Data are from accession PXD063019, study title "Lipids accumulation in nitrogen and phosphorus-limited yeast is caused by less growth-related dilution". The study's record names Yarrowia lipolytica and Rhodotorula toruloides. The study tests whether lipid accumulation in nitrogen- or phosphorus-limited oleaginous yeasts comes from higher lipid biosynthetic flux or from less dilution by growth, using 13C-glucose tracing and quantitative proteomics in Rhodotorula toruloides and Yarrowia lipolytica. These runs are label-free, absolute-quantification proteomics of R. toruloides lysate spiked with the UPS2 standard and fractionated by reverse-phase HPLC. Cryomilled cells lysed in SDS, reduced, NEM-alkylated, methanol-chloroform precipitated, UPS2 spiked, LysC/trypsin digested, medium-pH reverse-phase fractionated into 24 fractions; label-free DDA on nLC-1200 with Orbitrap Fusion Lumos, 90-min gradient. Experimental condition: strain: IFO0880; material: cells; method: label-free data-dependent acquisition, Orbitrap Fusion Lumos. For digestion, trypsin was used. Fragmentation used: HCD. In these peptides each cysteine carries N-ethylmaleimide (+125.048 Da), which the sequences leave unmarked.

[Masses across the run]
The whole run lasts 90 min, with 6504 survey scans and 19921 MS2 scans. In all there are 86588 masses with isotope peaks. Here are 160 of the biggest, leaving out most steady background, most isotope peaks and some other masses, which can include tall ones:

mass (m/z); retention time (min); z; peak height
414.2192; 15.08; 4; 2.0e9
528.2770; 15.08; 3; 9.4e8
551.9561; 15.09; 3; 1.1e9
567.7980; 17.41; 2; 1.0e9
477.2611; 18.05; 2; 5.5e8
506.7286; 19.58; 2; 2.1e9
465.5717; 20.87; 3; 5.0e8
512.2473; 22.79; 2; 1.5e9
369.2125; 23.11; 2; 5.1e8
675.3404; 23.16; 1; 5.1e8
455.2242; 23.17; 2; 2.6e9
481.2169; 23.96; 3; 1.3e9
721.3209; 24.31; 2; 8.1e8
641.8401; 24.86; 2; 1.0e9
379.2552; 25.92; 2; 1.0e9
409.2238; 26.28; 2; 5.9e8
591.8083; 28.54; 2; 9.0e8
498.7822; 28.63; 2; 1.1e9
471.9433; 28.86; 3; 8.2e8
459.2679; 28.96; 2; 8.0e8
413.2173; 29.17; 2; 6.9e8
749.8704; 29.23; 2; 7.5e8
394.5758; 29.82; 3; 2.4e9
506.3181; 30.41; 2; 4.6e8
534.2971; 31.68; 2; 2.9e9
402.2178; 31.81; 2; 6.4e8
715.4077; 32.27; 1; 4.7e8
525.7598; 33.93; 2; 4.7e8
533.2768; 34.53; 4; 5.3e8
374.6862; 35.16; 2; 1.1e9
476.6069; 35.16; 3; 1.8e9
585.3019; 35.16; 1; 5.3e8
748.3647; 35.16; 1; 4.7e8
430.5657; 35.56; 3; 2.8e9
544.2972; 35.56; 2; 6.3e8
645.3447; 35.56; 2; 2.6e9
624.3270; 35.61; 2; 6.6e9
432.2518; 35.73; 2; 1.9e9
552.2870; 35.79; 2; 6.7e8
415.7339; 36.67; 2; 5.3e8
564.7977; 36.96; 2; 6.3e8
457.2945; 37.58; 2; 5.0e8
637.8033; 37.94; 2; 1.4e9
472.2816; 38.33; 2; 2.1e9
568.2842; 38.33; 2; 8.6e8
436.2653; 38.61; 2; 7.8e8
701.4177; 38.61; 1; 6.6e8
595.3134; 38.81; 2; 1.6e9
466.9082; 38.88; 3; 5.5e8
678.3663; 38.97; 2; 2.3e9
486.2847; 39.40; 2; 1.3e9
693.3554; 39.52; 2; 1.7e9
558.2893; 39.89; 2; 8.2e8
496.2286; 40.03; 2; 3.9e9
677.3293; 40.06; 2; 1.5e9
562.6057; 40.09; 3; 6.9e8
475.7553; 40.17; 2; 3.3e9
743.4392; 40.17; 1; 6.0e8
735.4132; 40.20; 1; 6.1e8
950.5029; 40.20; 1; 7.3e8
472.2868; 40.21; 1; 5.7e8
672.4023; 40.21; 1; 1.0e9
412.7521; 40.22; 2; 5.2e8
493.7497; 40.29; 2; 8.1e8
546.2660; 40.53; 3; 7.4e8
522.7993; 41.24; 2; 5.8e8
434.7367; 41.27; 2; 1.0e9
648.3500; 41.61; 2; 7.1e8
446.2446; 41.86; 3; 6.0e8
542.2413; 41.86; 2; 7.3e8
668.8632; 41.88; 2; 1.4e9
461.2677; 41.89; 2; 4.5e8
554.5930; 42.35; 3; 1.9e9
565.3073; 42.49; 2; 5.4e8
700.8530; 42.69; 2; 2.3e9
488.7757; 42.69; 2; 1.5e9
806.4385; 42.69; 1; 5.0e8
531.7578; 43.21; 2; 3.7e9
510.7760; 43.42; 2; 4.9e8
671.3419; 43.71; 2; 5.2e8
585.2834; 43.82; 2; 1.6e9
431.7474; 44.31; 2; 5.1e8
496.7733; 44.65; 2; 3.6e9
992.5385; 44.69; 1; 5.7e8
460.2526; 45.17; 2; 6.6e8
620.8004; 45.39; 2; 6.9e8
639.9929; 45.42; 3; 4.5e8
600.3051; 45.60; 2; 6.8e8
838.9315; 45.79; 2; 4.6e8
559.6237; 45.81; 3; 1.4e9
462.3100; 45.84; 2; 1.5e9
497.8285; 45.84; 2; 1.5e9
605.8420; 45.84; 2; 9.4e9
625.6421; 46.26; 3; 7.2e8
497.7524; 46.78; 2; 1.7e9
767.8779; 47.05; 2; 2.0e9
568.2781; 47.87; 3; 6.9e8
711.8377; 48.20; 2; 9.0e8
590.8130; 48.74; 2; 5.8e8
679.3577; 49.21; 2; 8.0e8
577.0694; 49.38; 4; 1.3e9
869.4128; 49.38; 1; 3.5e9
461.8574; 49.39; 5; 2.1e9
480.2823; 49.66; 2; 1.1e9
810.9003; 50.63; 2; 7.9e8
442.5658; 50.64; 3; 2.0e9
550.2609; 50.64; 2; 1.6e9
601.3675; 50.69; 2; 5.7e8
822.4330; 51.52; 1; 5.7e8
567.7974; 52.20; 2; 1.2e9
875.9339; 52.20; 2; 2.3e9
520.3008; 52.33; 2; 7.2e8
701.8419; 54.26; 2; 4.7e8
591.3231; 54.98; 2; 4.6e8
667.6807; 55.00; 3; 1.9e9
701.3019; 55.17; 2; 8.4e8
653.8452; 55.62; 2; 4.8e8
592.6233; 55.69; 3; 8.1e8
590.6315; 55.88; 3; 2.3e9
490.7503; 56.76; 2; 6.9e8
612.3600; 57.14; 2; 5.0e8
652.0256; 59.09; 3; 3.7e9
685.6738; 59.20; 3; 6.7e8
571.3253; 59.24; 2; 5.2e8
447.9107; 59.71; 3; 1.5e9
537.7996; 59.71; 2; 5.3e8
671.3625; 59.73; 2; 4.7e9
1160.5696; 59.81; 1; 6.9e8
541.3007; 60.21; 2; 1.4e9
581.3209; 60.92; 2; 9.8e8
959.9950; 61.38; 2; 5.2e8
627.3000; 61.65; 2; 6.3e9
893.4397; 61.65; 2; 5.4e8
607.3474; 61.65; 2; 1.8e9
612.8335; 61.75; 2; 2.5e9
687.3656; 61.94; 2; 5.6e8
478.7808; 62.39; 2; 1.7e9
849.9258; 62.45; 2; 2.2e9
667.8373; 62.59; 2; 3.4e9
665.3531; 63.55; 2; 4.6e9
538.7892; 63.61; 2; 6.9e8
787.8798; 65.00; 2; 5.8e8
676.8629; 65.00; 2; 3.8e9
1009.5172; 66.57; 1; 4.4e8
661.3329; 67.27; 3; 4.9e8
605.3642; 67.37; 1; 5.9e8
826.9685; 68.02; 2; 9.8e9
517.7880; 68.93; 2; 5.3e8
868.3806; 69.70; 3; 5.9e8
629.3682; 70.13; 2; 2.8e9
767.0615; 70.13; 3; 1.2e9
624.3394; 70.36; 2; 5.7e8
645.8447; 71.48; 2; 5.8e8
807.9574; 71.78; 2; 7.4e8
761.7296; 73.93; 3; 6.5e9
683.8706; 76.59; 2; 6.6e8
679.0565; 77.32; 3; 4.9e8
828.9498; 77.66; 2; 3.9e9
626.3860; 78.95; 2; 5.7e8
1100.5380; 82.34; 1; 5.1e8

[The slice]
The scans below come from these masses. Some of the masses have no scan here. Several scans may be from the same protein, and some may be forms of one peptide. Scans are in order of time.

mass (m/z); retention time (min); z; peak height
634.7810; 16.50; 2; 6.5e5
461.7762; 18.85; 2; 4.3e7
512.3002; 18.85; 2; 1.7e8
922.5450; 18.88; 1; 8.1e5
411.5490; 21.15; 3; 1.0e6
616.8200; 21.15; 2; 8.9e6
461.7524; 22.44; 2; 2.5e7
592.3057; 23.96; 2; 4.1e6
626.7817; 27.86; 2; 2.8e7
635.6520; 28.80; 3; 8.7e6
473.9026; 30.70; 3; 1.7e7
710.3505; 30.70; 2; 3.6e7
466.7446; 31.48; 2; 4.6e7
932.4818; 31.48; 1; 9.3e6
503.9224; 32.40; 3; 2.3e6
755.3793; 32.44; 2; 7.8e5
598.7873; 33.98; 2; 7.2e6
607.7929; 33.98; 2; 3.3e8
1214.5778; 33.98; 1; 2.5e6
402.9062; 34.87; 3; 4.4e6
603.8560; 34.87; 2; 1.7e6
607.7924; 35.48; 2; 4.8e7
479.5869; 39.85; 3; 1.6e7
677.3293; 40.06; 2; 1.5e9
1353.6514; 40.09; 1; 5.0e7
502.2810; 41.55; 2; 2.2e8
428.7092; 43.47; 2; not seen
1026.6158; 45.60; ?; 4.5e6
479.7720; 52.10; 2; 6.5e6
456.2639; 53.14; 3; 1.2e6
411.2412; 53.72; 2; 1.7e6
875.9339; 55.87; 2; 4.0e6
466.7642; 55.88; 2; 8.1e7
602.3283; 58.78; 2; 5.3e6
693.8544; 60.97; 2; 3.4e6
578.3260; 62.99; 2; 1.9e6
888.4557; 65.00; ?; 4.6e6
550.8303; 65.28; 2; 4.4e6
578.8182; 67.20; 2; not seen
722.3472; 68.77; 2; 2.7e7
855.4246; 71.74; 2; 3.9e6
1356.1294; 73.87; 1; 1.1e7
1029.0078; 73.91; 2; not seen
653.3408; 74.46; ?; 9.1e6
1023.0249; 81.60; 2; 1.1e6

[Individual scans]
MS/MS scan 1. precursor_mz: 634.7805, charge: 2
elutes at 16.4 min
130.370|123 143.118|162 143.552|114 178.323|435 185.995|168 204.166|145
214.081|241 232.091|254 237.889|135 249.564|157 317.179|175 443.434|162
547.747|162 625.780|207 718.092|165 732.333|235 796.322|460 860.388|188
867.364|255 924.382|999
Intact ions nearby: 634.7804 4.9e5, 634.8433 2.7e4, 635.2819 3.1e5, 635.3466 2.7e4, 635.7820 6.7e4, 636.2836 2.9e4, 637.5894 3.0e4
Peptide candidates: {"SSGLGANDM[+15.9949]TSGR": "very likely, 90%"}
From: Uncharacterized protein (FGENESH: predicted gene_1.258, A0A0K3C6X4)
Assignments:
  214.081 b3-H2O
  232.091 b3
  547.747 y11^2+
  625.780 p-H2O^2+
  796.322 y7
  860.388 y9-CH4SO
  867.364 y8
  924.382 y9

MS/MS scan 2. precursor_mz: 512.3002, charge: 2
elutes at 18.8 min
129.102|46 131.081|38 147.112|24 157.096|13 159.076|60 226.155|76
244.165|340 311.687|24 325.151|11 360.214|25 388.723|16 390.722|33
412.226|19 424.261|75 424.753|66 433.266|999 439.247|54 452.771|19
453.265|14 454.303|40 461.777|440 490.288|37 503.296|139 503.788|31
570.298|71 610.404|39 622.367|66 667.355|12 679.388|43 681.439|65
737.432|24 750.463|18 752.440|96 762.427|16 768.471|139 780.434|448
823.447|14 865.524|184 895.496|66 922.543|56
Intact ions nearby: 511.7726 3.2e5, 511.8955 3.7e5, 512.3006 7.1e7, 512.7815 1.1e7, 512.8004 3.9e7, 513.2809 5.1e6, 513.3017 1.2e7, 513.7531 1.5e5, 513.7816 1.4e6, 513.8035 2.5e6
Peptide candidates: {"TGPSARPLPK": "near certain, 99%"}
From: Putative membrane protein (FGENESH: predicted gene_3.370, A0A0K3CAY7)
Assignments:
  129.102 y1-H2O
  131.081 a2
  147.112 y1
  159.076 b2
  226.155 y2-H2O
  244.165 y2
  325.151 b4-H2O
  390.722 b8^2+
  424.261 y8-H2O^2+
  424.753 y8-NH3^2+
  433.266 y8^2+
  439.247 b9^2+
  452.771 y9-H2O^2+
  453.265 y9-NH3^2+
  454.303 y4
  461.777 y9^2+
  503.296 p-H2O^2+
  503.788 p-NH3^2+
  570.298 b6
  610.404 y5
  622.367 int. PSARPL
  667.355 b7
  681.439 y6
  750.463 y7-H2O
  752.440 a8
  762.427 b8-H2O
  768.471 y7
  780.434 b8
  865.524 y8
  922.543 y9

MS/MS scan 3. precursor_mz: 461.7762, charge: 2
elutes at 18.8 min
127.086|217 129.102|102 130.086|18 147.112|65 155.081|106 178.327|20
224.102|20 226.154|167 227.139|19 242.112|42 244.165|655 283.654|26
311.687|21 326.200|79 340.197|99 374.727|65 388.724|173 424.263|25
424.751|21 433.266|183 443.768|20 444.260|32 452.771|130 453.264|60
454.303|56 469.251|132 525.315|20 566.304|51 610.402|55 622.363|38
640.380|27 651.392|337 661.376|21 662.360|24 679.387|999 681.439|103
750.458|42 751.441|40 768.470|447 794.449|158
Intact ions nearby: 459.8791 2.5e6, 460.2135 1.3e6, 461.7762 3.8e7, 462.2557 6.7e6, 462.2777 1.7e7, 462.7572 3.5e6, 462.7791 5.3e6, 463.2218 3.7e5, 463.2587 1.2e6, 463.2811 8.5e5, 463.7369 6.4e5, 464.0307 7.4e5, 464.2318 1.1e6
Against scan 2, the neutral mass is about 101.05 Da lighter. The two peak together, so the shorter may have broken off the longer in the ion source. Shared peaks include scan 2's y1, y2, y4, y5, y6, y7 and y8^2+. Moved by the same mass, divided by the ion's charge: that scan's b6 to 469.251 (b5 here), b7 to 566.304 (b6 here), b8 to 679.387 (b7 here), b8^2+ to 340.197 (b7^2+ here), b9^2+ to 388.724 (b8^2+ here).
Peptide candidates: {"GPSARPLPK": "near certain, 99%"}
From: Putative membrane protein (FGENESH: predicted gene_3.370, A0A0K3CAY7)
Assignments:
  127.086 a2
  129.102 y1-H2O
  130.086 y1-NH3
  147.112 y1
  155.081 b2
  224.102 b3-H2O
  226.154 y2-H2O
  227.139 y2-NH3
  242.112 b3
  244.165 y2
  283.654 b6^2+
  340.197 b7^2+
  388.724 b8^2+
  424.263 y8-H2O^2+
  424.751 y8-NH3^2+
  433.266 y8^2+
  452.771 p-H2O^2+
  453.264 p-NH3^2+
  454.303 y4
  469.251 b5
  566.304 b6
  610.402 y5
  622.363 int. PSARPL
  651.392 a7
  661.376 b7-H2O
  662.360 b7-NH3
  679.387 b7
  681.439 y6
  750.458 y7-H2O
  751.441 y7-NH3
  768.470 y7

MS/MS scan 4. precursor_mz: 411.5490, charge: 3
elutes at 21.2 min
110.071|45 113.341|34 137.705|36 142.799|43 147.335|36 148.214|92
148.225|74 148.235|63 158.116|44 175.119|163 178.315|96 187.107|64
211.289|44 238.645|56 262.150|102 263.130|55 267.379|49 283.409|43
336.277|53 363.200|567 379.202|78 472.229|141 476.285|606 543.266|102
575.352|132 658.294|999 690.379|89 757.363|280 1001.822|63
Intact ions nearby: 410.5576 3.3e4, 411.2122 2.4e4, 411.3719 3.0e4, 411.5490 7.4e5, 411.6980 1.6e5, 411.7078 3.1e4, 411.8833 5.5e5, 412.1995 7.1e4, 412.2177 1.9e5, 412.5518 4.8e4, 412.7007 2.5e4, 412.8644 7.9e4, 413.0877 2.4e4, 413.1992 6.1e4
Peptide candidates: {"RNGGSADVLTSR": "near certain, 99%"}
From: FGENESH: predicted gene_29.1 protein (FGENESH: predicted gene_29.1, A0A0K3CWE4)
Assignments:
  175.119 y1
  238.645 y4^2+
  262.150 y2
  263.130 b6-H2O^2+
  363.200 y3
  472.229 b5
  476.285 y4
  543.266 b6
  575.352 y5
  658.294 b7
  690.379 y6
  757.363 b8

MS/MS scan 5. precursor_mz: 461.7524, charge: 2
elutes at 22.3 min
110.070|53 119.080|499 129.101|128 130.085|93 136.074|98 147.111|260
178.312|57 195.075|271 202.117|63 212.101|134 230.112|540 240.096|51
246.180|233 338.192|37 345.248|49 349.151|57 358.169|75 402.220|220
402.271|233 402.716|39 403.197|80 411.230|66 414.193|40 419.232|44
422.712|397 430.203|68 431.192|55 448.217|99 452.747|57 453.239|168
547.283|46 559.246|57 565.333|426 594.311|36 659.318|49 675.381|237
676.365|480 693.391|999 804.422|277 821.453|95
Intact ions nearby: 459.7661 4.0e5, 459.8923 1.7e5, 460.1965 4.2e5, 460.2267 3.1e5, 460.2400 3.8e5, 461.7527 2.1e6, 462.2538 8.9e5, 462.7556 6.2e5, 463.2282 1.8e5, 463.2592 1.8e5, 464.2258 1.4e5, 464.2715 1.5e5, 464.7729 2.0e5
Peptide candidates: {"TQQYGVVK": "near certain, 99%"}
From: Proton-dependent oligopeptide transporter, POT family (Rt10032_c06g2654, A0A511KE27)
Assignments:
  129.101 y1-H2O
  130.085 y1-NH3
  136.074 imm(Y)
  147.111 y1
  202.117 a2
  212.101 b2-H2O
  230.112 b2
  246.180 y2
  345.248 y3
  349.151 int. QYG
  358.169 b3
  402.271 y4
  402.716 y7-NH3^2+
  411.230 y7^2+
  448.217 int. QYGV
  452.747 p-H2O^2+
  453.239 p-NH3^2+
  565.333 y5
  659.318 b6-H2O
  676.365 y6-NH3
  693.391 y6
  804.422 y7-NH3
  821.453 y7

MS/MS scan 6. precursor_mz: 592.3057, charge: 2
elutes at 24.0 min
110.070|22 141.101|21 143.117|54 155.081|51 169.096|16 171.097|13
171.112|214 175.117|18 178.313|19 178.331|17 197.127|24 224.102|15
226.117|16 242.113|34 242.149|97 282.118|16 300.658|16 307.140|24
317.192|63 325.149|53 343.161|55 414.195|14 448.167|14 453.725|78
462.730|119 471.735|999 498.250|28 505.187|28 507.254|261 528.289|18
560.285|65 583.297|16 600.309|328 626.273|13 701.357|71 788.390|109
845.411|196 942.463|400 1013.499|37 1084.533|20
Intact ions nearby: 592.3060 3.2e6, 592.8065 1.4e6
Peptide candidates: {"VAAPGSTPADAAR": "near certain, 99%"}
From: Eukaryotic translation initiation factor 3 subunit A (TIF32, A0A2T0A436)
Assignments:
  141.101 int. AP-CO
  143.117 a2
  155.081 int. PG
  169.096 int. AP
  171.112 b2
  175.117 y1
  224.102 int. PGS-H2O
  226.117 int. APG
  242.113 int. PGS
  242.149 b3
  300.658 y6^2+
  317.192 y3
  343.161 int. PGST
  462.730 y10-H2O^2+
  471.735 y10^2+
  498.250 y11-H2O^2+
  507.254 y11^2+
  583.297 p-H2O^2+
  600.309 y6
  701.357 y7
  788.390 y8
  845.411 y9
  942.463 y10
  1013.499 y11
  1084.533 y12

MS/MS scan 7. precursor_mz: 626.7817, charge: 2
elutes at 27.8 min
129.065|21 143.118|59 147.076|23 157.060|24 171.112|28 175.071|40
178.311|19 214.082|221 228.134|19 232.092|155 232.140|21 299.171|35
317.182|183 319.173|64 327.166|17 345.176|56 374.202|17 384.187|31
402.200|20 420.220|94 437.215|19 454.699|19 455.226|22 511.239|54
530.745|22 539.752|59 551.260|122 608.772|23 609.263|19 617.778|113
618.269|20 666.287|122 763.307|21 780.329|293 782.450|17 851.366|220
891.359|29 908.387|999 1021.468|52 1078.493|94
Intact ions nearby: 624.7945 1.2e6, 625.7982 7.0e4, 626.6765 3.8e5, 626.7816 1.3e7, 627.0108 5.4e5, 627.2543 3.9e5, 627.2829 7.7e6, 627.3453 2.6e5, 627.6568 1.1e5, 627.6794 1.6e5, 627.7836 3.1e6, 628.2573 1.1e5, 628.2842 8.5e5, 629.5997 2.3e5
Against scan 1, this peptide measures about 16.00 Da lighter. The peaks in common include scan 1's b3. Shifted by that mass, divided by the ion's charge: that scan's y7 to 780.329, y8 to 851.366, y9 to 908.387, y11^2+ to 539.752.
Peptide candidates: {"SSGLGANDMTSGR": "near certain, 99%"}
From: Uncharacterized protein (FGENESH: predicted gene_1.258, A0A0K3C6X4)
Assignments:
  129.065 int. GA
  143.118 int. GL-CO
  147.076 a2
  157.060 b2-H2O
  171.112 int. GL
  175.071 b2
  214.082 b3-H2O
  228.134 int. GLG
  232.092 b3
  232.140 y2
  299.171 int. GLGA
  317.182 a4
  319.173 y3
  327.166 b4-H2O
  345.176 b4
  374.202 a5
  384.187 b5-H2O
  402.200 b5
  420.220 y4
  454.699 y9^2+
  455.226 b6-H2O
  511.239 y10^2+
  530.745 y11-H2O^2+
  539.752 y11^2+
  551.260 y5
  617.778 p-H2O^2+
  618.269 p-NH3^2+
  666.287 y6
  763.307 y7-NH3
  780.329 y7
  851.366 y8
  891.359 y9-NH3
  908.387 y9
  1021.468 y10
  1078.493 y11

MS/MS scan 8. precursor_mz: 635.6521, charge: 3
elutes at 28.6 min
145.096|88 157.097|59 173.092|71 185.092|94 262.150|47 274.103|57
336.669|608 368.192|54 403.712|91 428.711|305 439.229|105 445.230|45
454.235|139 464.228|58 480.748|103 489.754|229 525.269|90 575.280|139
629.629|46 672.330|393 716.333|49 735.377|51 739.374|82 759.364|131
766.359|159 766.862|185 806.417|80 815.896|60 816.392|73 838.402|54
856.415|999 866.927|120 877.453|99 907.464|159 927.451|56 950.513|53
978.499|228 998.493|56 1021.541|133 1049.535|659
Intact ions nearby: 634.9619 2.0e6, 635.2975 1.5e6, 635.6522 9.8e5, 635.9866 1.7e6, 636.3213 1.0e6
Peptide candidates: {"TAPRPESPAAAPSPPSESR": "near certain, 99%"}
From: Eukaryotic translation initiation factor 3 subunit A (TIF32, A0A2T0A436)
Assignments:
  145.096 a2
  157.097 int. SP-CO
  173.092 b2
  185.092 int. SP
  262.150 y2
  336.669 y6^2+
  428.711 y8^2+
  445.230 b9-H2O^2+
  454.235 b9^2+
  464.228 y9^2+
  480.748 b10-H2O^2+
  489.754 b10^2+
  525.269 b11^2+
  575.280 y5
  672.330 y6
  739.374 b7
  759.364 y7
  838.402 y8-H2O
  856.415 y8
  866.927 y17^2+
  907.464 b9
  927.451 y9
  978.499 b10
  998.493 y10
  1021.541 a11
  1049.535 b11

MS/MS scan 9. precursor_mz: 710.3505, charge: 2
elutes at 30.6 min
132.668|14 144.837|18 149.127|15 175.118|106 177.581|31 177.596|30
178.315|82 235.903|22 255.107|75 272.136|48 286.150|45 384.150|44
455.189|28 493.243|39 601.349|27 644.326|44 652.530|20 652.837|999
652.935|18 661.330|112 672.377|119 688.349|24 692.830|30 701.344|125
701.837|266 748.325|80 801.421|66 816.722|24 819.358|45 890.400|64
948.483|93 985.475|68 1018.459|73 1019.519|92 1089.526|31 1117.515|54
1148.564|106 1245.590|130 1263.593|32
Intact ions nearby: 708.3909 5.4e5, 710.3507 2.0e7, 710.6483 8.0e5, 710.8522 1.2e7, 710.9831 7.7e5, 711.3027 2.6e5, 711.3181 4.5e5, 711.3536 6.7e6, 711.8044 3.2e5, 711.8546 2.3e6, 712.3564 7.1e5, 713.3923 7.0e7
Peptide candidates: {"DREAFEAAQVQR": "near certain, 99%"}
From: Eukaryotic translation initiation factor 3 subunit A (TIF32, A0A2T0A436)
Assignments:
  175.118 y1
  255.107 b2-NH3
  272.136 b2
  286.150 y2-NH3
  384.150 b3-NH3
  455.189 b4-NH3
  601.349 y5
  644.326 y11-NH3^2+
  652.837 y11^2+
  672.377 y6
  701.344 p-H2O^2+
  701.837 p-NH3^2+
  748.325 b6
  801.421 y7
  819.358 b7
  890.400 b8
  948.483 y8
  1018.459 b9
  1019.519 y9
  1089.526 a10
  1117.515 b10
  1148.564 y10
  1245.590 b11

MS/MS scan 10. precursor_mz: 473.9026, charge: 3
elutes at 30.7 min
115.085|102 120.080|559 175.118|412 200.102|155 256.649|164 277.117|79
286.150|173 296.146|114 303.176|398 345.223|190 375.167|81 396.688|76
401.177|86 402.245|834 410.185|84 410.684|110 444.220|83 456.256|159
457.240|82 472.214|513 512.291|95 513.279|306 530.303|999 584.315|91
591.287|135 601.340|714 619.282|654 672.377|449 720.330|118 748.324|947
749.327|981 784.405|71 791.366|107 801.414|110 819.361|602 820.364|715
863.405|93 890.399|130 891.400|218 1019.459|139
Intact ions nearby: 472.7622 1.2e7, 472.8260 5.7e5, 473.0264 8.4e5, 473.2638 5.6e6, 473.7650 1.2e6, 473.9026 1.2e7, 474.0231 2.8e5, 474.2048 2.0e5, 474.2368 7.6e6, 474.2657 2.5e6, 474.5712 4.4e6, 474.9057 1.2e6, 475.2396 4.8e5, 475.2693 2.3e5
The same neutral mass as scan 9, in a different charge state and at about the same time. Shared peaks include scan 9's b6, b7, b8, y1, y5, y6 and y7.
Peptide candidates: {"DREAFEAAQVQR": "near certain, 99%"}
From: Eukaryotic translation initiation factor 3 subunit A (TIF32, A0A2T0A436)
Assignments:
  120.080 imm(F)
  175.118 y1
  200.102 int. AQ
  277.117 int. FE
  286.150 y2-NH3
  303.176 y2
  401.177 b3
  402.245 y3
  410.185 b7^2+
  444.220 a4
  472.214 b4
  512.291 y4-H2O
  513.279 y4-NH3
  530.303 y4
  584.315 y5-NH3
  591.287 a5
  601.340 y5
  619.282 b5
  672.377 y6
  720.330 a6
  748.324 b6
  791.366 a7
  801.414 y7
  819.361 b7
  890.399 b8

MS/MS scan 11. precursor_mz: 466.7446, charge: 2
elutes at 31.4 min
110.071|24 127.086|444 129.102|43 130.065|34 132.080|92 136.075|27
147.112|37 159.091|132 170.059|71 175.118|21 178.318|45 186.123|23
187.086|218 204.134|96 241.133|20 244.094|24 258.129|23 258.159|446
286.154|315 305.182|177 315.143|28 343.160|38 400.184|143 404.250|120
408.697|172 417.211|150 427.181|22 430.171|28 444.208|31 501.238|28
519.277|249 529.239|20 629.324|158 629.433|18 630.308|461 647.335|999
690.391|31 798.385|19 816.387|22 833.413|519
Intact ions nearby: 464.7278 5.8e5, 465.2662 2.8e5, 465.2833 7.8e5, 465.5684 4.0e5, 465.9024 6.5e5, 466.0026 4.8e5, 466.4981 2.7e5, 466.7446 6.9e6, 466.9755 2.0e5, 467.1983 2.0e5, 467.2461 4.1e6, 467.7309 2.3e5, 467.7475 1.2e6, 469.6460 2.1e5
Peptide candidates: {"VWQDVTGK": "near certain, 99%"}
From: Ketol-acid reductoisomerase, mitochondrial (FGENESH: predicted gene_1.723, A0A0K3C8D1)
Assignments:
  129.102 y1-H2O
  147.112 y1
  159.091 imm(W)
  186.123 y2-H2O
  204.134 y2
  244.094 int. QD
  258.159 a2
  286.154 b2
  305.182 y3
  315.143 int. WQ
  343.160 int. QDV
  404.250 y4
  408.697 y7-NH3^2+
  417.211 y7^2+
  430.171 int. WQD
  444.208 int. QDVT
  519.277 y5
  529.239 b4
  629.324 y6-H2O
  630.308 y6-NH3
  647.335 y6
  816.387 y7-NH3
  833.413 y7

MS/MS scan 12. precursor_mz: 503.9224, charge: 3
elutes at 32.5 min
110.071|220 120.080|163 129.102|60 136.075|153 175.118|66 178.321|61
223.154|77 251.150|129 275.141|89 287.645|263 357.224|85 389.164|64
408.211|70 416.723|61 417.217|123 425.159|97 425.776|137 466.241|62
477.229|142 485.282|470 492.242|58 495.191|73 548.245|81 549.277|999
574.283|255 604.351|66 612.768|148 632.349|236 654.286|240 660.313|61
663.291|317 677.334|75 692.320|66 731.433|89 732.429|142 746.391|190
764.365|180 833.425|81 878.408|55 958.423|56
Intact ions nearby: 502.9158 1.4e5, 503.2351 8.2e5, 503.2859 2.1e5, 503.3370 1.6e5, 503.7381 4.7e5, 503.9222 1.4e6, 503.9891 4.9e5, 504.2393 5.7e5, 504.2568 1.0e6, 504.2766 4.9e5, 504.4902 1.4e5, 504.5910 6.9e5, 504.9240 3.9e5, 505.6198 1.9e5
Peptide candidates: {"RSLQFNSQPNYR": "near certain, 99%"}
From: Ketol-acid reductoisomerase, mitochondrial (FGENESH: predicted gene_1.723, A0A0K3C8D1)
Assignments:
  120.080 imm(F)
  136.075 imm(Y)
  175.118 y1
  275.141 y4^2+
  357.224 b3
  408.211 b7-H2O^2+
  417.217 b7^2+
  485.282 b4
  549.277 y4
  604.351 a5
  632.349 b5
  660.313 y5-NH3
  677.334 y5
  746.391 b6
  764.365 y6
  833.425 b7
  878.408 y7

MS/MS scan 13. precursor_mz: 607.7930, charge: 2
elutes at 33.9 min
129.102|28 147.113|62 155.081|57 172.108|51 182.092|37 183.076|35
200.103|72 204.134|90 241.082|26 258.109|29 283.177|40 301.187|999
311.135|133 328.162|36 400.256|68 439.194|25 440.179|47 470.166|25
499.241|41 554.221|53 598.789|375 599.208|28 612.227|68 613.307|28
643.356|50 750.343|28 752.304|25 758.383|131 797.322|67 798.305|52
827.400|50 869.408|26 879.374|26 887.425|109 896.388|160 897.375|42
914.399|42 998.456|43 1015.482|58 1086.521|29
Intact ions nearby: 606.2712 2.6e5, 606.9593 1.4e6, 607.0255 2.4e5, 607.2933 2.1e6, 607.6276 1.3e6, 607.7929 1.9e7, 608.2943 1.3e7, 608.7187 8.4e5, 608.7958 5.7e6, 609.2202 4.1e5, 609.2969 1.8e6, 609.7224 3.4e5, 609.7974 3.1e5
Peptide candidates: {"QAQEDGWVPGK": "near certain, 99%"}
From: Ketol-acid reductoisomerase, mitochondrial (FGENESH: predicted gene_1.723, A0A0K3C8D1)
Assignments:
  129.102 y1-H2O
  147.113 y1
  155.081 int. PG
  172.108 a2
  182.092 b2-H2O
  183.076 b2-NH3
  200.103 b2
  204.134 y2
  258.109 int. QE
  283.177 y3-H2O
  301.187 y3
  311.135 b3-NH3
  328.162 b3
  400.256 y4
  439.194 b4-H2O
  440.179 b4-NH3
  499.241 y9-H2O^2+
  554.221 b5-H2O
  598.789 p-H2O^2+
  612.227 b6-NH3
  643.356 y6
  758.383 y7
  797.322 b7-H2O
  798.305 b7-NH3
  869.408 y8-H2O
  887.425 y8
  896.388 b8-H2O
  897.375 b8-NH3
  914.399 b8
  998.456 y9-NH3
  1015.482 y9
  1086.521 y10

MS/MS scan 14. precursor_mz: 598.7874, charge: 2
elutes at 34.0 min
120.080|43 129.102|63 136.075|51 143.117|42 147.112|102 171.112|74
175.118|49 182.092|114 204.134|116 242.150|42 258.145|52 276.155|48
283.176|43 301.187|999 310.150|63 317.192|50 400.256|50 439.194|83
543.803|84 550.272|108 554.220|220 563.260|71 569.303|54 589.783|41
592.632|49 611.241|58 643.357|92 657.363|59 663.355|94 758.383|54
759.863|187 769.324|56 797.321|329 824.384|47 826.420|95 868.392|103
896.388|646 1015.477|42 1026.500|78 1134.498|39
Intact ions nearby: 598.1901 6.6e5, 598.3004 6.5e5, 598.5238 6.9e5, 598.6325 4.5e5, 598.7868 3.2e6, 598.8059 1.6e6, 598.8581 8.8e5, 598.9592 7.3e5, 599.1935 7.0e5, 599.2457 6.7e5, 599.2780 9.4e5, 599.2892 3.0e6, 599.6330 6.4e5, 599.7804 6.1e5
Peptide candidates: {"QAQE[-18.0106]DGWVPGK": "toss-up, 45%", "something else": "toss-up, 55%"}
From: Ketol-acid reductoisomerase, mitochondrial (FGENESH: predicted gene_1.723, A0A0K3C8D1), if the peptide is right
Assignments:
  129.102 y1-H2O
  147.112 y1
  182.092 b2-H2O
  204.134 y2
  283.176 y3-H2O
  301.187 y3
  310.150 b3-H2O
  400.256 y4
  439.194 b4
  554.220 b5
  569.303 y5-NH3
  589.783 p-H2O^2+
  611.241 b6
  643.357 y6
  758.383 y7
  769.324 a7
  797.321 b7
  868.392 a8
  896.388 b8

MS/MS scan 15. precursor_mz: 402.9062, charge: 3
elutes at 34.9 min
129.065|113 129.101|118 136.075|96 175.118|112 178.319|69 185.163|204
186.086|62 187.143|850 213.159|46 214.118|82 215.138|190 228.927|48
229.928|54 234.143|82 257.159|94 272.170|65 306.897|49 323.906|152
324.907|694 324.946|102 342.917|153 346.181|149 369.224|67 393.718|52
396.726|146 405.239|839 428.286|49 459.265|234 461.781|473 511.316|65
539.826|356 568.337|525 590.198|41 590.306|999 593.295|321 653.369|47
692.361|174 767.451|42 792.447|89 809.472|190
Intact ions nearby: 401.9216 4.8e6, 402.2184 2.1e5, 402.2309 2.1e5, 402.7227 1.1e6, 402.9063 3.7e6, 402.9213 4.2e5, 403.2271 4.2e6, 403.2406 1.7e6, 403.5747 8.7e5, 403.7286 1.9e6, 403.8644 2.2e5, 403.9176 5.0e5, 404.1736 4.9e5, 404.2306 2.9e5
Peptide candidates: {"AGGVLPAVNRPR": "near certain, 99%"}
From: Serine/threonine-protein kinase RIO1 (FGENESH: predicted gene_11.179, A0A0K3CM95)
Assignments:
  129.065 b2
  175.118 y1
  186.086 b3
  214.118 int. GGV
  272.170 y2
  396.726 y7-NH3^2+
  405.239 y7^2+
  459.265 b10-H2O^2+
  461.781 y8^2+
  511.316 y9^2+
  539.826 y10^2+
  568.337 y11^2+
  792.447 y7-NH3
  809.472 y7

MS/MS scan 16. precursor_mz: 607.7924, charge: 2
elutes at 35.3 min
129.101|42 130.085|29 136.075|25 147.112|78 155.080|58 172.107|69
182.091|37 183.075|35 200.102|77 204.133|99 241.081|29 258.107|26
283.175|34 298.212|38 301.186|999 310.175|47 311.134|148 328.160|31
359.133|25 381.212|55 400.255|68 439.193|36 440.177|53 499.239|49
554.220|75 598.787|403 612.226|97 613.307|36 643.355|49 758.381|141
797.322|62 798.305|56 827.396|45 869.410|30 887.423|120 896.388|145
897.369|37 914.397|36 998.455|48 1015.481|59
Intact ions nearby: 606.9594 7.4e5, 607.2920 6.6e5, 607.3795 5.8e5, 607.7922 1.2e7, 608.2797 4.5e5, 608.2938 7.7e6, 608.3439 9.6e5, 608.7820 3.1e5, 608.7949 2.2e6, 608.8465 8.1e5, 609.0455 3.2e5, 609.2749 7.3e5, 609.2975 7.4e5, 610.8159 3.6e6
The same precursor as scan 13. Shared peaks include that scan's y1, y2, y3, y4, y6, y7, y8 and y9.
Peptide candidates: {"QAQEDGWVPGK": "near certain, 99%"}
From: Ketol-acid reductoisomerase, mitochondrial (FGENESH: predicted gene_1.723, A0A0K3C8D1)
Assignments:
  129.101 y1-H2O
  130.085 y1-NH3
  147.112 y1
  155.080 int. PG
  172.107 a2
  182.091 b2-H2O
  183.075 b2-NH3
  200.102 b2
  204.133 y2
  258.107 int. QE
  283.175 y3-H2O
  301.186 y3
  311.134 b3-NH3
  328.160 b3
  359.133 int. DGW
  400.255 y4
  439.193 b4-H2O
  440.177 b4-NH3
  499.239 y9-H2O^2+
  554.220 b5-H2O
  598.787 p-H2O^2+
  612.226 b6-NH3
  643.355 y6
  758.381 y7
  797.322 b7-H2O
  798.305 b7-NH3
  869.410 y8-H2O
  887.423 y8
  896.388 b8-H2O
  897.369 b8-NH3
  914.397 b8
  998.455 y9-NH3
  1015.481 y9

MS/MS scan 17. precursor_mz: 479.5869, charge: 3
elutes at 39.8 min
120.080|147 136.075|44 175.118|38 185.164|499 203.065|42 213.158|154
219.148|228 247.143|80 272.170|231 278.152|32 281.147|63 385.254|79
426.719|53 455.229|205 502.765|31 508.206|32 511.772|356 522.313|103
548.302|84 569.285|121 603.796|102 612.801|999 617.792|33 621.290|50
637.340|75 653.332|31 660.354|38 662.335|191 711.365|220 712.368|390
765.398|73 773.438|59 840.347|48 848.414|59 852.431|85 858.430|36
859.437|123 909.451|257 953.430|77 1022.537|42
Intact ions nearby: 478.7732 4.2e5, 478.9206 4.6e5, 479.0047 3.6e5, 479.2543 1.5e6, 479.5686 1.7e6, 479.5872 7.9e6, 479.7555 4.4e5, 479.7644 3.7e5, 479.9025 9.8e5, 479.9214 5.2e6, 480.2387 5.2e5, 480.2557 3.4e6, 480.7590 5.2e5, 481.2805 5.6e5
Peptide candidates: {"IVSDLGSQDHLPR": "near certain, 99%"}
From: FGENESH: predicted gene_29.1 protein (FGENESH: predicted gene_29.1, A0A0K3CWE4)
Assignments:
  175.118 y1
  185.164 a2
  203.065 int. SD
  213.158 b2
  272.170 y2
  385.254 y3
  426.719 y7^2+
  455.229 y8^2+
  502.765 y9-H2O^2+
  511.772 y9^2+
  522.313 y4
  569.285 y10^2+
  603.796 y11-H2O^2+
  612.801 y11^2+
  637.340 y5
  653.332 y12-H2O^2+
  662.335 y12^2+
  765.398 y6
  852.431 y7
  909.451 y8
  1022.537 y9

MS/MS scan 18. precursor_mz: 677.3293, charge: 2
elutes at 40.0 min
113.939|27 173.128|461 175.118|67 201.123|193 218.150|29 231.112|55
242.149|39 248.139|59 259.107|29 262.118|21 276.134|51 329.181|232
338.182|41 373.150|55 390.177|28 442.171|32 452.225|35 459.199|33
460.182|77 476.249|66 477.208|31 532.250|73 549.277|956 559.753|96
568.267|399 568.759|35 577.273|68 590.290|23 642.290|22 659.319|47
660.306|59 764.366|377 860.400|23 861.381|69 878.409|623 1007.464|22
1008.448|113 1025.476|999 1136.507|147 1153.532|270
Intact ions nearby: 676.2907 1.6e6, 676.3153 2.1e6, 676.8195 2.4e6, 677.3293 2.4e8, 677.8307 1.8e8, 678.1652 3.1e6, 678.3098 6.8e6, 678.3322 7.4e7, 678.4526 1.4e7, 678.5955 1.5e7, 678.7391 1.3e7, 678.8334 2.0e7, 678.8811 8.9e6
Relative to scan 12, the neutral mass is about 156.10 Da lighter. The peaks in common include that scan's y1, y4, y6 and y7. Shifted by that mass: that scan's b3 to 201.123 (b2 here), b4 to 329.181 (b3 here), b5 to 476.249 (b4 here), b6 to 590.290 (b5 here).
Peptide candidates: {"SLQFNSQPNYR": "near certain, 99%"}
From: Ketol-acid reductoisomerase, mitochondrial (FGENESH: predicted gene_1.723, A0A0K3C8D1)
Assignments:
  173.128 a2
  175.118 y1
  201.123 b2
  242.149 int. LQ
  248.139 int. QF-CO
  262.118 int. FN
  276.134 int. QF
  329.181 b3
  338.182 y2
  390.177 int. QFN
  452.225 y3
  476.249 b4
  477.208 int. QFNS
  532.250 y4-NH3
  549.277 y4
  568.267 y9-H2O^2+
  568.759 y9-NH3^2+
  577.273 y9^2+
  590.290 b5
  659.319 b6-H2O
  764.366 y6
  860.400 y7-H2O
  861.381 y7-NH3
  878.409 y7
  1007.464 y8-H2O
  1008.448 y8-NH3
  1025.476 y8
  1136.507 y9-NH3
  1153.532 y9

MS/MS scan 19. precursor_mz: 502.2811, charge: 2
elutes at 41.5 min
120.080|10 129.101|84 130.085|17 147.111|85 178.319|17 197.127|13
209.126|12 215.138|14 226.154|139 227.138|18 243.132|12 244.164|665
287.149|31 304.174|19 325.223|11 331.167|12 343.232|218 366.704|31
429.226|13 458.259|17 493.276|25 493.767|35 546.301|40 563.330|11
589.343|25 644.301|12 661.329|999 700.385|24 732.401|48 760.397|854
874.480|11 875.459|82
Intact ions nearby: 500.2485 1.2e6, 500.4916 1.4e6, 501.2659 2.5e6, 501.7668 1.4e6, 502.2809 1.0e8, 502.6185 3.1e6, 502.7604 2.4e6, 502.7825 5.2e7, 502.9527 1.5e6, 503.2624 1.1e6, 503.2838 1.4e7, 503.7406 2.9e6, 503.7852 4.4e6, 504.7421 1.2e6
Peptide candidates: {"FRLEDVPK": "near certain, 99%"}
From: Putative membrane protein (FGENESH: predicted gene_3.370, A0A0K3CAY7)
Assignments:
  120.080 imm(F)
  129.101 y1-H2O
  130.085 y1-NH3
  147.111 y1
  197.127 int. VP
  215.138 int. LE-CO
  226.154 y2-H2O
  227.138 y2-NH3
  243.132 int. LE
  244.164 y2
  287.149 b2-NH3
  304.174 b2
  325.223 y3-H2O
  331.167 b5^2+
  343.232 y3
  429.226 b7^2+
  458.259 y4
  493.276 p-H2O^2+
  493.767 p-NH3^2+
  546.301 b4
  644.301 b5-NH3
  661.329 b5
  700.385 y6
  732.401 a6
  760.397 b6

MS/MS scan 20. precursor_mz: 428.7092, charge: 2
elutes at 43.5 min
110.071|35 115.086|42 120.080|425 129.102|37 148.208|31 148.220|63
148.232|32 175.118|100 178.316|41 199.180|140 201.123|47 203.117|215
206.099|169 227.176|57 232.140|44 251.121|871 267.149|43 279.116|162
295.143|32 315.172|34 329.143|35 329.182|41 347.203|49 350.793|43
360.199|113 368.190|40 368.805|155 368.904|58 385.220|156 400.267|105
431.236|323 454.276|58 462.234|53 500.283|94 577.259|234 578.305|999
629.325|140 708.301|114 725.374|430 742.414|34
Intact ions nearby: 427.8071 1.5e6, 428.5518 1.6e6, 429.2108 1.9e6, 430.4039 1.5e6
Peptide candidates: {"MFFAQGR": "near certain, 99%"}
From: CENP-C homolog (FGENESH: predicted gene_7.229, A0A0K3CGB9)
Assignments:
  120.080 imm(F)
  175.118 y1
  232.140 y2
  251.121 a2
  267.149 int. FF-CO
  279.116 b2
  295.143 int. FF
  360.199 y3
  431.236 y4
  578.305 y5
  725.374 y6

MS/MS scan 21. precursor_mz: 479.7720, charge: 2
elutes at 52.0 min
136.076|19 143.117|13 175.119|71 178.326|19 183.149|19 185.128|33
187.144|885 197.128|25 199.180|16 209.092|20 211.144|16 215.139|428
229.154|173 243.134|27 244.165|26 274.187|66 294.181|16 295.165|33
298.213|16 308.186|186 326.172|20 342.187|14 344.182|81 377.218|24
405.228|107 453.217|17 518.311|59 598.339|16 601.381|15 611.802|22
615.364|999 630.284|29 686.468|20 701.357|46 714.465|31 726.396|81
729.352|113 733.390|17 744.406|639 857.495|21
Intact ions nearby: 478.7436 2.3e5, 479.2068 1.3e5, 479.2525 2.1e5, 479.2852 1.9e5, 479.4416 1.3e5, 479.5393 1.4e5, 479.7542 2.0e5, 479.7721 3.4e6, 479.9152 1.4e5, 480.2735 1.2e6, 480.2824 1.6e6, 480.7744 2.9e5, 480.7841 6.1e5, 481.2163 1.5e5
Peptide candidates: {"TLEPIMVR": "near certain, 99%"}
From: Eukaryotic translation initiation factor 3 subunit A (TIF32, A0A2T0A436)
Assignments:
  175.119 y1
  183.149 int. PI-CO
  187.144 a2
  197.128 b2-H2O
  211.144 int. PI
  215.139 b2
  243.134 int. LE
  274.187 y2
  308.186 y5^2+
  326.172 b3-H2O
  342.187 int. PIM
  344.182 b3
  405.228 y3
  518.311 y4
  598.339 y5-NH3
  615.364 y5
  726.396 y6-H2O
  744.406 y6
  857.495 y7

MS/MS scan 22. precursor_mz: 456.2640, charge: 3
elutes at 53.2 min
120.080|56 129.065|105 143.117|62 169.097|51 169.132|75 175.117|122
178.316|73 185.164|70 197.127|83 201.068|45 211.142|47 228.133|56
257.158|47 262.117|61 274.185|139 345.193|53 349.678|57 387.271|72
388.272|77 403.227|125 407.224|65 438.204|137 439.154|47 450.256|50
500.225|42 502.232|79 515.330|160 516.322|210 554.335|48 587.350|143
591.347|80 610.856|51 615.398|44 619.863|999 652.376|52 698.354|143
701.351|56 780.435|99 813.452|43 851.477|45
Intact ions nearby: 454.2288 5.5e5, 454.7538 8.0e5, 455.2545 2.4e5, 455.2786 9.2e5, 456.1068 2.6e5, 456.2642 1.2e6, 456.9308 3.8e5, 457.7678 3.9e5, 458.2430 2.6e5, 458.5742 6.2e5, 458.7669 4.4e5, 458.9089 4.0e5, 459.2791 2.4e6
Peptide candidates: {"GAGLRVPEAIEVR": "near certain, 99%"}
From: Serine/threonine-protein kinase RIO1 (FGENESH: predicted gene_11.179, A0A0K3CM95)
Assignments:
  129.065 b2
  169.132 int. VP-CO
  175.117 y1
  197.127 int. VP
  257.158 y2-NH3
  274.185 y2
  403.227 y3
  407.224 y7^2+
  450.256 p-H2O^3+
  516.322 y4
  554.335 b6
  587.350 y5
  591.347 y10^2+
  610.856 y11-H2O^2+
  619.863 y11^2+
  780.435 b8
  813.452 y7
  851.477 b9

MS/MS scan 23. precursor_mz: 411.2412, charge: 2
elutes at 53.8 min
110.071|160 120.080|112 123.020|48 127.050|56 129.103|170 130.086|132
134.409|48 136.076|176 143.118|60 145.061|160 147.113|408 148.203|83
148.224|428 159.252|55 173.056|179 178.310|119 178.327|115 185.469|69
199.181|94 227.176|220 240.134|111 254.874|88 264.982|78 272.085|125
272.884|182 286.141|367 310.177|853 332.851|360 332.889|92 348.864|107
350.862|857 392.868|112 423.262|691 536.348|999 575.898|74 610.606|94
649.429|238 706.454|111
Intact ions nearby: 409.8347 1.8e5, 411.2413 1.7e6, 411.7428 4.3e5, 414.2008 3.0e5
Peptide candidates: {"DGLILYK": "near certain, 99%"}
From: Eukaryotic translation initiation factor 3 subunit A (TIF32, A0A2T0A436)
Assignments:
  129.103 y1-H2O
  130.086 y1-NH3
  136.076 imm(Y)
  145.061 a2
  147.113 y1
  173.056 b2
  199.181 int. LI-CO
  227.176 int. LI
  286.141 b3
  310.177 y2
  423.262 y3
  536.348 y4
  649.429 y5
  706.454 y6

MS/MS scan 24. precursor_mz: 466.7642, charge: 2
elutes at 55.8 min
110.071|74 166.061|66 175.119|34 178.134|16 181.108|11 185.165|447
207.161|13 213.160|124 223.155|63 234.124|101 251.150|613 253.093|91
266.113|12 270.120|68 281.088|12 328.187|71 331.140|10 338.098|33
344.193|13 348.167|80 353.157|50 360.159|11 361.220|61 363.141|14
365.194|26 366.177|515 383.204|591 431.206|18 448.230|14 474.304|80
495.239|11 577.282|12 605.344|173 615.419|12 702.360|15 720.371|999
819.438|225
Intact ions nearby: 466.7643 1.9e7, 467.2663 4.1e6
Peptide candidates: {"IVDMLSVR": "near certain, 99%"}
From: Putative membrane protein (FGENESH: predicted gene_3.370, A0A0K3CAY7)
Assignments:
  175.119 y1
  185.165 a2
  213.160 b2
  328.187 b3
  344.193 y3-NH3
  360.159 int. DML
  361.220 y3
  474.304 y4
  605.344 y5
  702.360 y6-H2O
  720.371 y6
  819.438 y7

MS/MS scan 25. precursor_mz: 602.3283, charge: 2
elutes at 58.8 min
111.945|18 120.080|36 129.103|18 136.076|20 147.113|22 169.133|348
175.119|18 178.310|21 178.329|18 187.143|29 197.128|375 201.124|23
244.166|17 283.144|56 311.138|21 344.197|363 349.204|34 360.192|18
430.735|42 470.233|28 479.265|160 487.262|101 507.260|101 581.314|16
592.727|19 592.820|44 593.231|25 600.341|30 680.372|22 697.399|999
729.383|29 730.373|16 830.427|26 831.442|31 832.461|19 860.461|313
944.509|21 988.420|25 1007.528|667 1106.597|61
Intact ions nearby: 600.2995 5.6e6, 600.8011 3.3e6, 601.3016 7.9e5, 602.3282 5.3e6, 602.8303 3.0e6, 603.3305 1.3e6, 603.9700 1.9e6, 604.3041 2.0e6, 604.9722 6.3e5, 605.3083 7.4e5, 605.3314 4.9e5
Peptide candidates: {"PVFYPLPSQR": "near certain, 99%"}
From: Putative membrane protein (FGENESH: predicted gene_3.370, A0A0K3CAY7)
Assignments:
  120.080 imm(F)
  136.076 imm(Y)
  169.133 a2
  175.119 y1
  197.128 b2
  283.144 int. FY-CO
  311.138 int. FY
  344.197 b3
  349.204 y6^2+
  430.735 y7^2+
  470.233 y4-NH3
  479.265 a4
  487.262 y4
  507.260 b4
  600.341 y5
  680.372 y6-NH3
  697.399 y6
  860.461 y7
  1007.528 y8
  1106.597 y9

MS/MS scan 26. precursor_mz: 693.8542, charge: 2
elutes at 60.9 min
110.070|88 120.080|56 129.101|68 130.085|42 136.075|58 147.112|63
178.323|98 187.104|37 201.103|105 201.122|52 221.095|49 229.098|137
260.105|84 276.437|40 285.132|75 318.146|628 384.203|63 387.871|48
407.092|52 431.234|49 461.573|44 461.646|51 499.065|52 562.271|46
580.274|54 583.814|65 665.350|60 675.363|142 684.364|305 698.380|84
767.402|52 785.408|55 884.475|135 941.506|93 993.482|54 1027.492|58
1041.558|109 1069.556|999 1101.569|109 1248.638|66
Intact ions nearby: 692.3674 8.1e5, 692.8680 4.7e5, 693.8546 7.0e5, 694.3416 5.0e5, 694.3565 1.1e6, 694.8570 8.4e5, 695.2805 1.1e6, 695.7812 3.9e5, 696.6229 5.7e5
Peptide candidates: {"RADELLSVGQPMA": "near certain, 99%"}
From: Eukaryotic translation initiation factor 3 subunit A (TIF32, A0A2T0A436)
Assignments:
  201.103 int. PM-CO
  201.122 int. LS
  221.095 y2
  229.098 int. PM
  318.146 y3
  384.203 b7-H2O^2+
  583.814 b11^2+
  698.380 b6
  767.402 b7-H2O
  785.408 b7
  884.475 b8
  941.506 b9
  1027.492 y10-NH3
  1041.558 a10
  1069.556 b10

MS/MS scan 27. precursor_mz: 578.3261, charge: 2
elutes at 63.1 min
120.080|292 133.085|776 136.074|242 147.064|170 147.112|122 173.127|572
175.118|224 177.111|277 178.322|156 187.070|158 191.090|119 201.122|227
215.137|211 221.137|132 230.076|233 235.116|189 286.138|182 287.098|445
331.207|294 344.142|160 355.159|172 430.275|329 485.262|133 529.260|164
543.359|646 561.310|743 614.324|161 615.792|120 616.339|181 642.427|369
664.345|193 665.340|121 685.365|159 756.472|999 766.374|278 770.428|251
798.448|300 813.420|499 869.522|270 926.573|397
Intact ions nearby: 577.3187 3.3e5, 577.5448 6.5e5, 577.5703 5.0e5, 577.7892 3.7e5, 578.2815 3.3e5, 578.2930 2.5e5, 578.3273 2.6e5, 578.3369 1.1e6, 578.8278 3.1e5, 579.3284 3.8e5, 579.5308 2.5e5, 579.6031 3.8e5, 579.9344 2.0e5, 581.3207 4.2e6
Peptide candidates: {"DNGLNVIVGVR": "near certain, 99%"}
From: Ketol-acid reductoisomerase, mitochondrial (FGENESH: predicted gene_1.723, A0A0K3C8D1)
Assignments:
  175.118 y1
  230.076 b2
  287.098 b3
  331.207 y3
  430.275 y4
  543.359 y5
  642.427 y6
  756.472 y7
  926.573 y9

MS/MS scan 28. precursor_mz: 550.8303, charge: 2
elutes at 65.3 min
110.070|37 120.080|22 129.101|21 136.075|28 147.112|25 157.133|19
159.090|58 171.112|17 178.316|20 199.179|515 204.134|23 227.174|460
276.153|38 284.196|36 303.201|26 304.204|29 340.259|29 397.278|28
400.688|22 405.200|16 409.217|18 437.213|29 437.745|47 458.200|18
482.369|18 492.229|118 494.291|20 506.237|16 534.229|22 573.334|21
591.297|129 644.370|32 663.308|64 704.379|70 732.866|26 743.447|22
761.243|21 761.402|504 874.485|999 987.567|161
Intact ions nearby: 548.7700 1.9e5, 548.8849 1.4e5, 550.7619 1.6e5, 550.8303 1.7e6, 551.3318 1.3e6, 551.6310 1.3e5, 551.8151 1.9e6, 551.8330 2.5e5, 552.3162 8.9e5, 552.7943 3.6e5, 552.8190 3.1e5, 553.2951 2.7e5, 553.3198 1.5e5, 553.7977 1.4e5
Peptide candidates: {"ILLGLVSEEK": "near certain, 99%"}
From: Eukaryotic translation initiation factor 3 subunit A (TIF32, A0A2T0A436)
Assignments:
  129.101 y1-H2O
  147.112 y1
  171.112 int. LG
  199.179 a2
  227.174 b2
  276.153 y2
  284.196 int. LLG
  340.259 b3
  397.278 b4
  405.200 y3
  437.745 y8^2+
  492.229 y4
  494.291 y9^2+
  591.297 y5
  704.379 y6
  761.402 y7
  874.485 y8
  987.567 y9

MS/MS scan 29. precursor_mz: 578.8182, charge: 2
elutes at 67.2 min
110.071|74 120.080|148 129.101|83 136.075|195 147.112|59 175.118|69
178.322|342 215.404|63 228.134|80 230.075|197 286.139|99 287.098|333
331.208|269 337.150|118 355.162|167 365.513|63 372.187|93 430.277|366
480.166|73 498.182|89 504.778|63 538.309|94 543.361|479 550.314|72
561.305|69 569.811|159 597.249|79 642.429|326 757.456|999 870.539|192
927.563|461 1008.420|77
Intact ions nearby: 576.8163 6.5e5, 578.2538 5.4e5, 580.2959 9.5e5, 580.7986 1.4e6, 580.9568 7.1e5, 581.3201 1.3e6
Compared with scan 27, the neutral mass is about 0.98 Da heavier. Recurring here: scan 27's b2, b3, y1, y3, y4, y5 and y6. Shifted by that mass: that scan's y7 to 757.456, y9 to 927.563.
Peptide candidates: {"DNGLN[+0.9840]VIVGVR": "near certain, 99%"}
From: Ketol-acid reductoisomerase, mitochondrial (FGENESH: predicted gene_1.723, A0A0K3C8D1)
Assignments:
  175.118 y1
  230.075 b2
  286.139 int. GLN[+0.9840]
  287.098 b3
  331.208 y3
  430.277 y4
  498.182 b5-NH3
  543.361 y5
  569.811 p-H2O^2+
  597.249 b6-NH3
  642.429 y6
  757.456 y7
  870.539 y8
  927.563 y9

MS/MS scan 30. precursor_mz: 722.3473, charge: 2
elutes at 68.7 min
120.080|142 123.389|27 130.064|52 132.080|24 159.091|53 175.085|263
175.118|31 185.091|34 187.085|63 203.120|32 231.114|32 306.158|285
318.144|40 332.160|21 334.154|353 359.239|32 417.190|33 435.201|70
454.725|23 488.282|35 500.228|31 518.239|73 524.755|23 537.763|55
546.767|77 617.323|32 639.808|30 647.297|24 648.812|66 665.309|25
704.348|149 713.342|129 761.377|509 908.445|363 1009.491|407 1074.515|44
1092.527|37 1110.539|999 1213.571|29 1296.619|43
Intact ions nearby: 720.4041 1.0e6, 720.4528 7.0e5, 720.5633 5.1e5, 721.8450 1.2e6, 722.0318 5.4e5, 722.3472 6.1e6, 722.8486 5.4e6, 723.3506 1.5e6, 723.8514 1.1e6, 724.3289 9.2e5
Peptide candidates: {"FWTTFGSEEALR": "near certain, 99%"}
From: Putative membrane protein (FGENESH: predicted gene_3.370, A0A0K3CAY7)
Assignments:
  120.080 imm(F)
  159.091 imm(W)
  175.118 y1
  306.158 a2
  334.154 b2
  359.239 y3
  417.190 b3-H2O
  435.201 b3
  454.725 y8^2+
  488.282 y4
  518.239 b4-H2O
  546.767 y10-H2O^2+
  617.323 y5
  639.808 y11-H2O^2+
  648.812 y11^2+
  665.309 b5-H2O
  704.348 y6
  713.342 p-H2O^2+
  761.377 y7
  908.445 y8
  1009.491 y9
  1092.527 y10-H2O
  1110.539 y10
  1296.619 y11

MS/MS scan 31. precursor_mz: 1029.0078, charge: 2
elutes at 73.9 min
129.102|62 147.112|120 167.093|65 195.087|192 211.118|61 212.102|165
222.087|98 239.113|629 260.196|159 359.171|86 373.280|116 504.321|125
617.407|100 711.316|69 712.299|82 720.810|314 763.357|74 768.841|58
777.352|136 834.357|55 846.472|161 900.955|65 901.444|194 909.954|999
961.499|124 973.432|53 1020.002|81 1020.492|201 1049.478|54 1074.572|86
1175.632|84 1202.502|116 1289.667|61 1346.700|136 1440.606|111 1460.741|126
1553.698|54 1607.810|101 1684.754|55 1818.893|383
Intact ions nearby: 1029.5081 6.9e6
Peptide candidates: {"THPNFNGNTLDNDIMLIK": "near certain, 99%"}
From: Trypsin (P00761, Sus scrofa), a common contaminant
Assignments:
  129.102 y1-H2O
  147.112 y1
  211.118 a2
  212.102 int. PN
  239.113 b2
  260.196 y2
  359.171 int. PNF
  373.280 y3
  504.321 y4
  617.407 y5
  711.316 b6
  712.299 b13-NH3^2+
  720.810 b13^2+
  768.841 b14-NH3^2+
  777.352 b14^2+
  834.357 b15-NH3^2+
  846.472 y7
  900.955 y16-H2O^2+
  901.444 y16-NH3^2+
  909.954 y16^2+
  961.499 y8
  1020.002 p-H2O^2+
  1020.492 p-NH3^2+
  1074.572 y9
  1175.632 y10
  1289.667 y11
  1346.700 y12
  1440.606 b13
  1460.741 y13
  1553.698 b14
  1607.810 y14
  1684.754 b15
  1818.893 y16

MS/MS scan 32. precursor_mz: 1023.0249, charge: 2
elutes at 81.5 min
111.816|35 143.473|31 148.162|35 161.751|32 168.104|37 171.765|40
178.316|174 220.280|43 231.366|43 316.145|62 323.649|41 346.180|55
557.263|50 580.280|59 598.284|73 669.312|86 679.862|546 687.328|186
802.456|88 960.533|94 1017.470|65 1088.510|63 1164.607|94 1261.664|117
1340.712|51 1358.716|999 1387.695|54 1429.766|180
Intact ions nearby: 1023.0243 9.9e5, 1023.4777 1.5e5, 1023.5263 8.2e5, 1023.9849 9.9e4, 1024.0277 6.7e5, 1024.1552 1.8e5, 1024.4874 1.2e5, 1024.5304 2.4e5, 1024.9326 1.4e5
Peptide candidates: {"DSLATQAPPGFGTPVLFGNR": "very likely, 90%"}
From: ATP-dependent DNA helicase (RHTO0S_01e05886g, A0A061AF11)
Assignments:
  316.145 b3
  346.180 y3
  598.284 b6-H2O
  669.312 b7-H2O
  679.862 y13^2+
  687.328 b7
  802.456 y7
  960.533 y9
  1164.607 y11
  1261.664 y12
  1340.712 y13-H2O
  1358.716 y13
  1429.766 y14

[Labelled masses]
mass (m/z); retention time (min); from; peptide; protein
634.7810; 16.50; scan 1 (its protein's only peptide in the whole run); SSGLGANDM[+15.9949]TSGR; Uncharacterized protein (A0A0K3C6X4) (rests on one peptide)
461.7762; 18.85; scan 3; GPSARPLPK; Putative membrane protein (A0A0K3CAY7)
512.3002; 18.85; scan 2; TGPSARPLPK; Putative membrane protein (A0A0K3CAY7)
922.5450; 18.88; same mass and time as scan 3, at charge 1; GPSARPLPK; Putative membrane protein (A0A0K3CAY7)
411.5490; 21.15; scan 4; RNGGSADVLTSR; FGENESH: predicted gene_29.1 protein (A0A0K3CWE4)
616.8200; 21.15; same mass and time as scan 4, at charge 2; RNGGSADVLTSR; FGENESH: predicted gene_29.1 protein (A0A0K3CWE4)
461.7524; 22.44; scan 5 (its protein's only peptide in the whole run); TQQYGVVK; Proton-dependent oligopeptide transporter, POT family (A0A511KE27) (rests on one peptide)
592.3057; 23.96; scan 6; VAAPGSTPADAAR; TIF32
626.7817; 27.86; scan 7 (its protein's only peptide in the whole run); SSGLGANDMTSGR; Uncharacterized protein (A0A0K3C6X4) (rests on one peptide)
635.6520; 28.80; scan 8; TAPRPESPAAAPSPPSESR; TIF32
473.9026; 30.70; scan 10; DREAFEAAQVQR; TIF32
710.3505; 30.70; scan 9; DREAFEAAQVQR; TIF32
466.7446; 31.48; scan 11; VWQDVTGK; Ketol-acid reductoisomerase, mitochondrial (A0A0K3C8D1)
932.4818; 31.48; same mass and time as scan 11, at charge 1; VWQDVTGK; Ketol-acid reductoisomerase, mitochondrial (A0A0K3C8D1)
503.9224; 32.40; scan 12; RSLQFNSQPNYR; Ketol-acid reductoisomerase, mitochondrial (A0A0K3C8D1)
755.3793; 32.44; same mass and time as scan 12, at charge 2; RSLQFNSQPNYR; Ketol-acid reductoisomerase, mitochondrial (A0A0K3C8D1)
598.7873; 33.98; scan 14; QAQE[-18.0106]DGWVPGK (only a guess); Ketol-acid reductoisomerase, mitochondrial (A0A0K3C8D1), if the peptide is right
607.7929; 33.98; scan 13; QAQEDGWVPGK; Ketol-acid reductoisomerase, mitochondrial (A0A0K3C8D1)
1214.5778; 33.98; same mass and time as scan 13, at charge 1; QAQEDGWVPGK; Ketol-acid reductoisomerase, mitochondrial (A0A0K3C8D1)
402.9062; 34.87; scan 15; AGGVLPAVNRPR; Serine/threonine-protein kinase RIO1 (A0A0K3CM95)
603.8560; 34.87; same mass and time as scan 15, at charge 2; AGGVLPAVNRPR; Serine/threonine-protein kinase RIO1 (A0A0K3CM95)
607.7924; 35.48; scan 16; QAQEDGWVPGK; Ketol-acid reductoisomerase, mitochondrial (A0A0K3C8D1)
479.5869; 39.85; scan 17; IVSDLGSQDHLPR; FGENESH: predicted gene_29.1 protein (A0A0K3CWE4)
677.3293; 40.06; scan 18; SLQFNSQPNYR; Ketol-acid reductoisomerase, mitochondrial (A0A0K3C8D1)
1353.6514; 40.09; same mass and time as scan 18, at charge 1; SLQFNSQPNYR; Ketol-acid reductoisomerase, mitochondrial (A0A0K3C8D1)
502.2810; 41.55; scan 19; FRLEDVPK; Putative membrane protein (A0A0K3CAY7)
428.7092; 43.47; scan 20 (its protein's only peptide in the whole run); MFFAQGR; CENP-C homolog (A0A0K3CGB9) (rests on one peptide)
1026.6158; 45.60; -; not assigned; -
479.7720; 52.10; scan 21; TLEPIMVR; TIF32
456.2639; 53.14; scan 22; GAGLRVPEAIEVR; Serine/threonine-protein kinase RIO1 (A0A0K3CM95)
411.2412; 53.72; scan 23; DGLILYK; TIF32
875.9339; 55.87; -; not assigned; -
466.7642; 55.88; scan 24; IVDMLSVR; Putative membrane protein (A0A0K3CAY7)
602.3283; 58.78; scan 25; PVFYPLPSQR; Putative membrane protein (A0A0K3CAY7)
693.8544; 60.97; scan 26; RADELLSVGQPMA; TIF32
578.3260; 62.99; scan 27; DNGLNVIVGVR; Ketol-acid reductoisomerase, mitochondrial (A0A0K3C8D1)
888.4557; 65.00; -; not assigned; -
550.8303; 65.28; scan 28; ILLGLVSEEK; TIF32
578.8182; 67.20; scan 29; DNGLN[+0.9840]VIVGVR; Ketol-acid reductoisomerase, mitochondrial (A0A0K3C8D1)
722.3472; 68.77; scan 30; FWTTFGSEEALR; Putative membrane protein (A0A0K3CAY7)
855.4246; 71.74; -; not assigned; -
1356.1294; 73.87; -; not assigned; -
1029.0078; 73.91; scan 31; THPNFNGNTLDNDIMLIK; Trypsin (P00761) of Sus scrofa, a contaminant
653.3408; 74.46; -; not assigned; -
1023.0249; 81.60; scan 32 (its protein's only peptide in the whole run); DSLATQAPPGFGTPVLFGNR; ATP-dependent DNA helicase (A0A061AF11) (rests on one peptide)

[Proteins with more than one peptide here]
- Scans 2, 3, 19, 24, 25 and 30: 6 peptides of Putative membrane protein (FGENESH: predicted gene_3.370, A0A0K3CAY7). These scans cover residues 21-38, 68-75, 110-119 and 127-138 of its 186 residues.
- Scans 4 and 17: 2 peptides of FGENESH: predicted gene_29.1 protein (FGENESH: predicted gene_29.1, A0A0K3CWE4). These scans cover residues 286-298 and 359-370 of its 1456 residues.
- Scans 6, 8, 9, 10, 21, 23, 26 and 28: 7 peptides of Eukaryotic translation initiation factor 3 subunit A (TIF32, A0A2T0A436). These scans cover residues 12-24, 45-52, 68-74, 130-139, 560-572, 740-751 and 994-1012 of its 1070 residues.
- Scans 11, 12, 13, 16, 18, 27 and 29: 5 peptides of Ketol-acid reductoisomerase, mitochondrial (FGENESH: predicted gene_1.723, A0A0K3C8D1). These scans cover residues 94-104, 112-122, 215-222 and 350-361 of its 393 residues. Scan 14 may belong here too.
- Scans 15 and 22: 2 peptides of Serine/threonine-protein kinase RIO1 (FGENESH: predicted gene_11.179, A0A0K3CM95). These scans cover residues 279-290 and 463-475 of its 787 residues.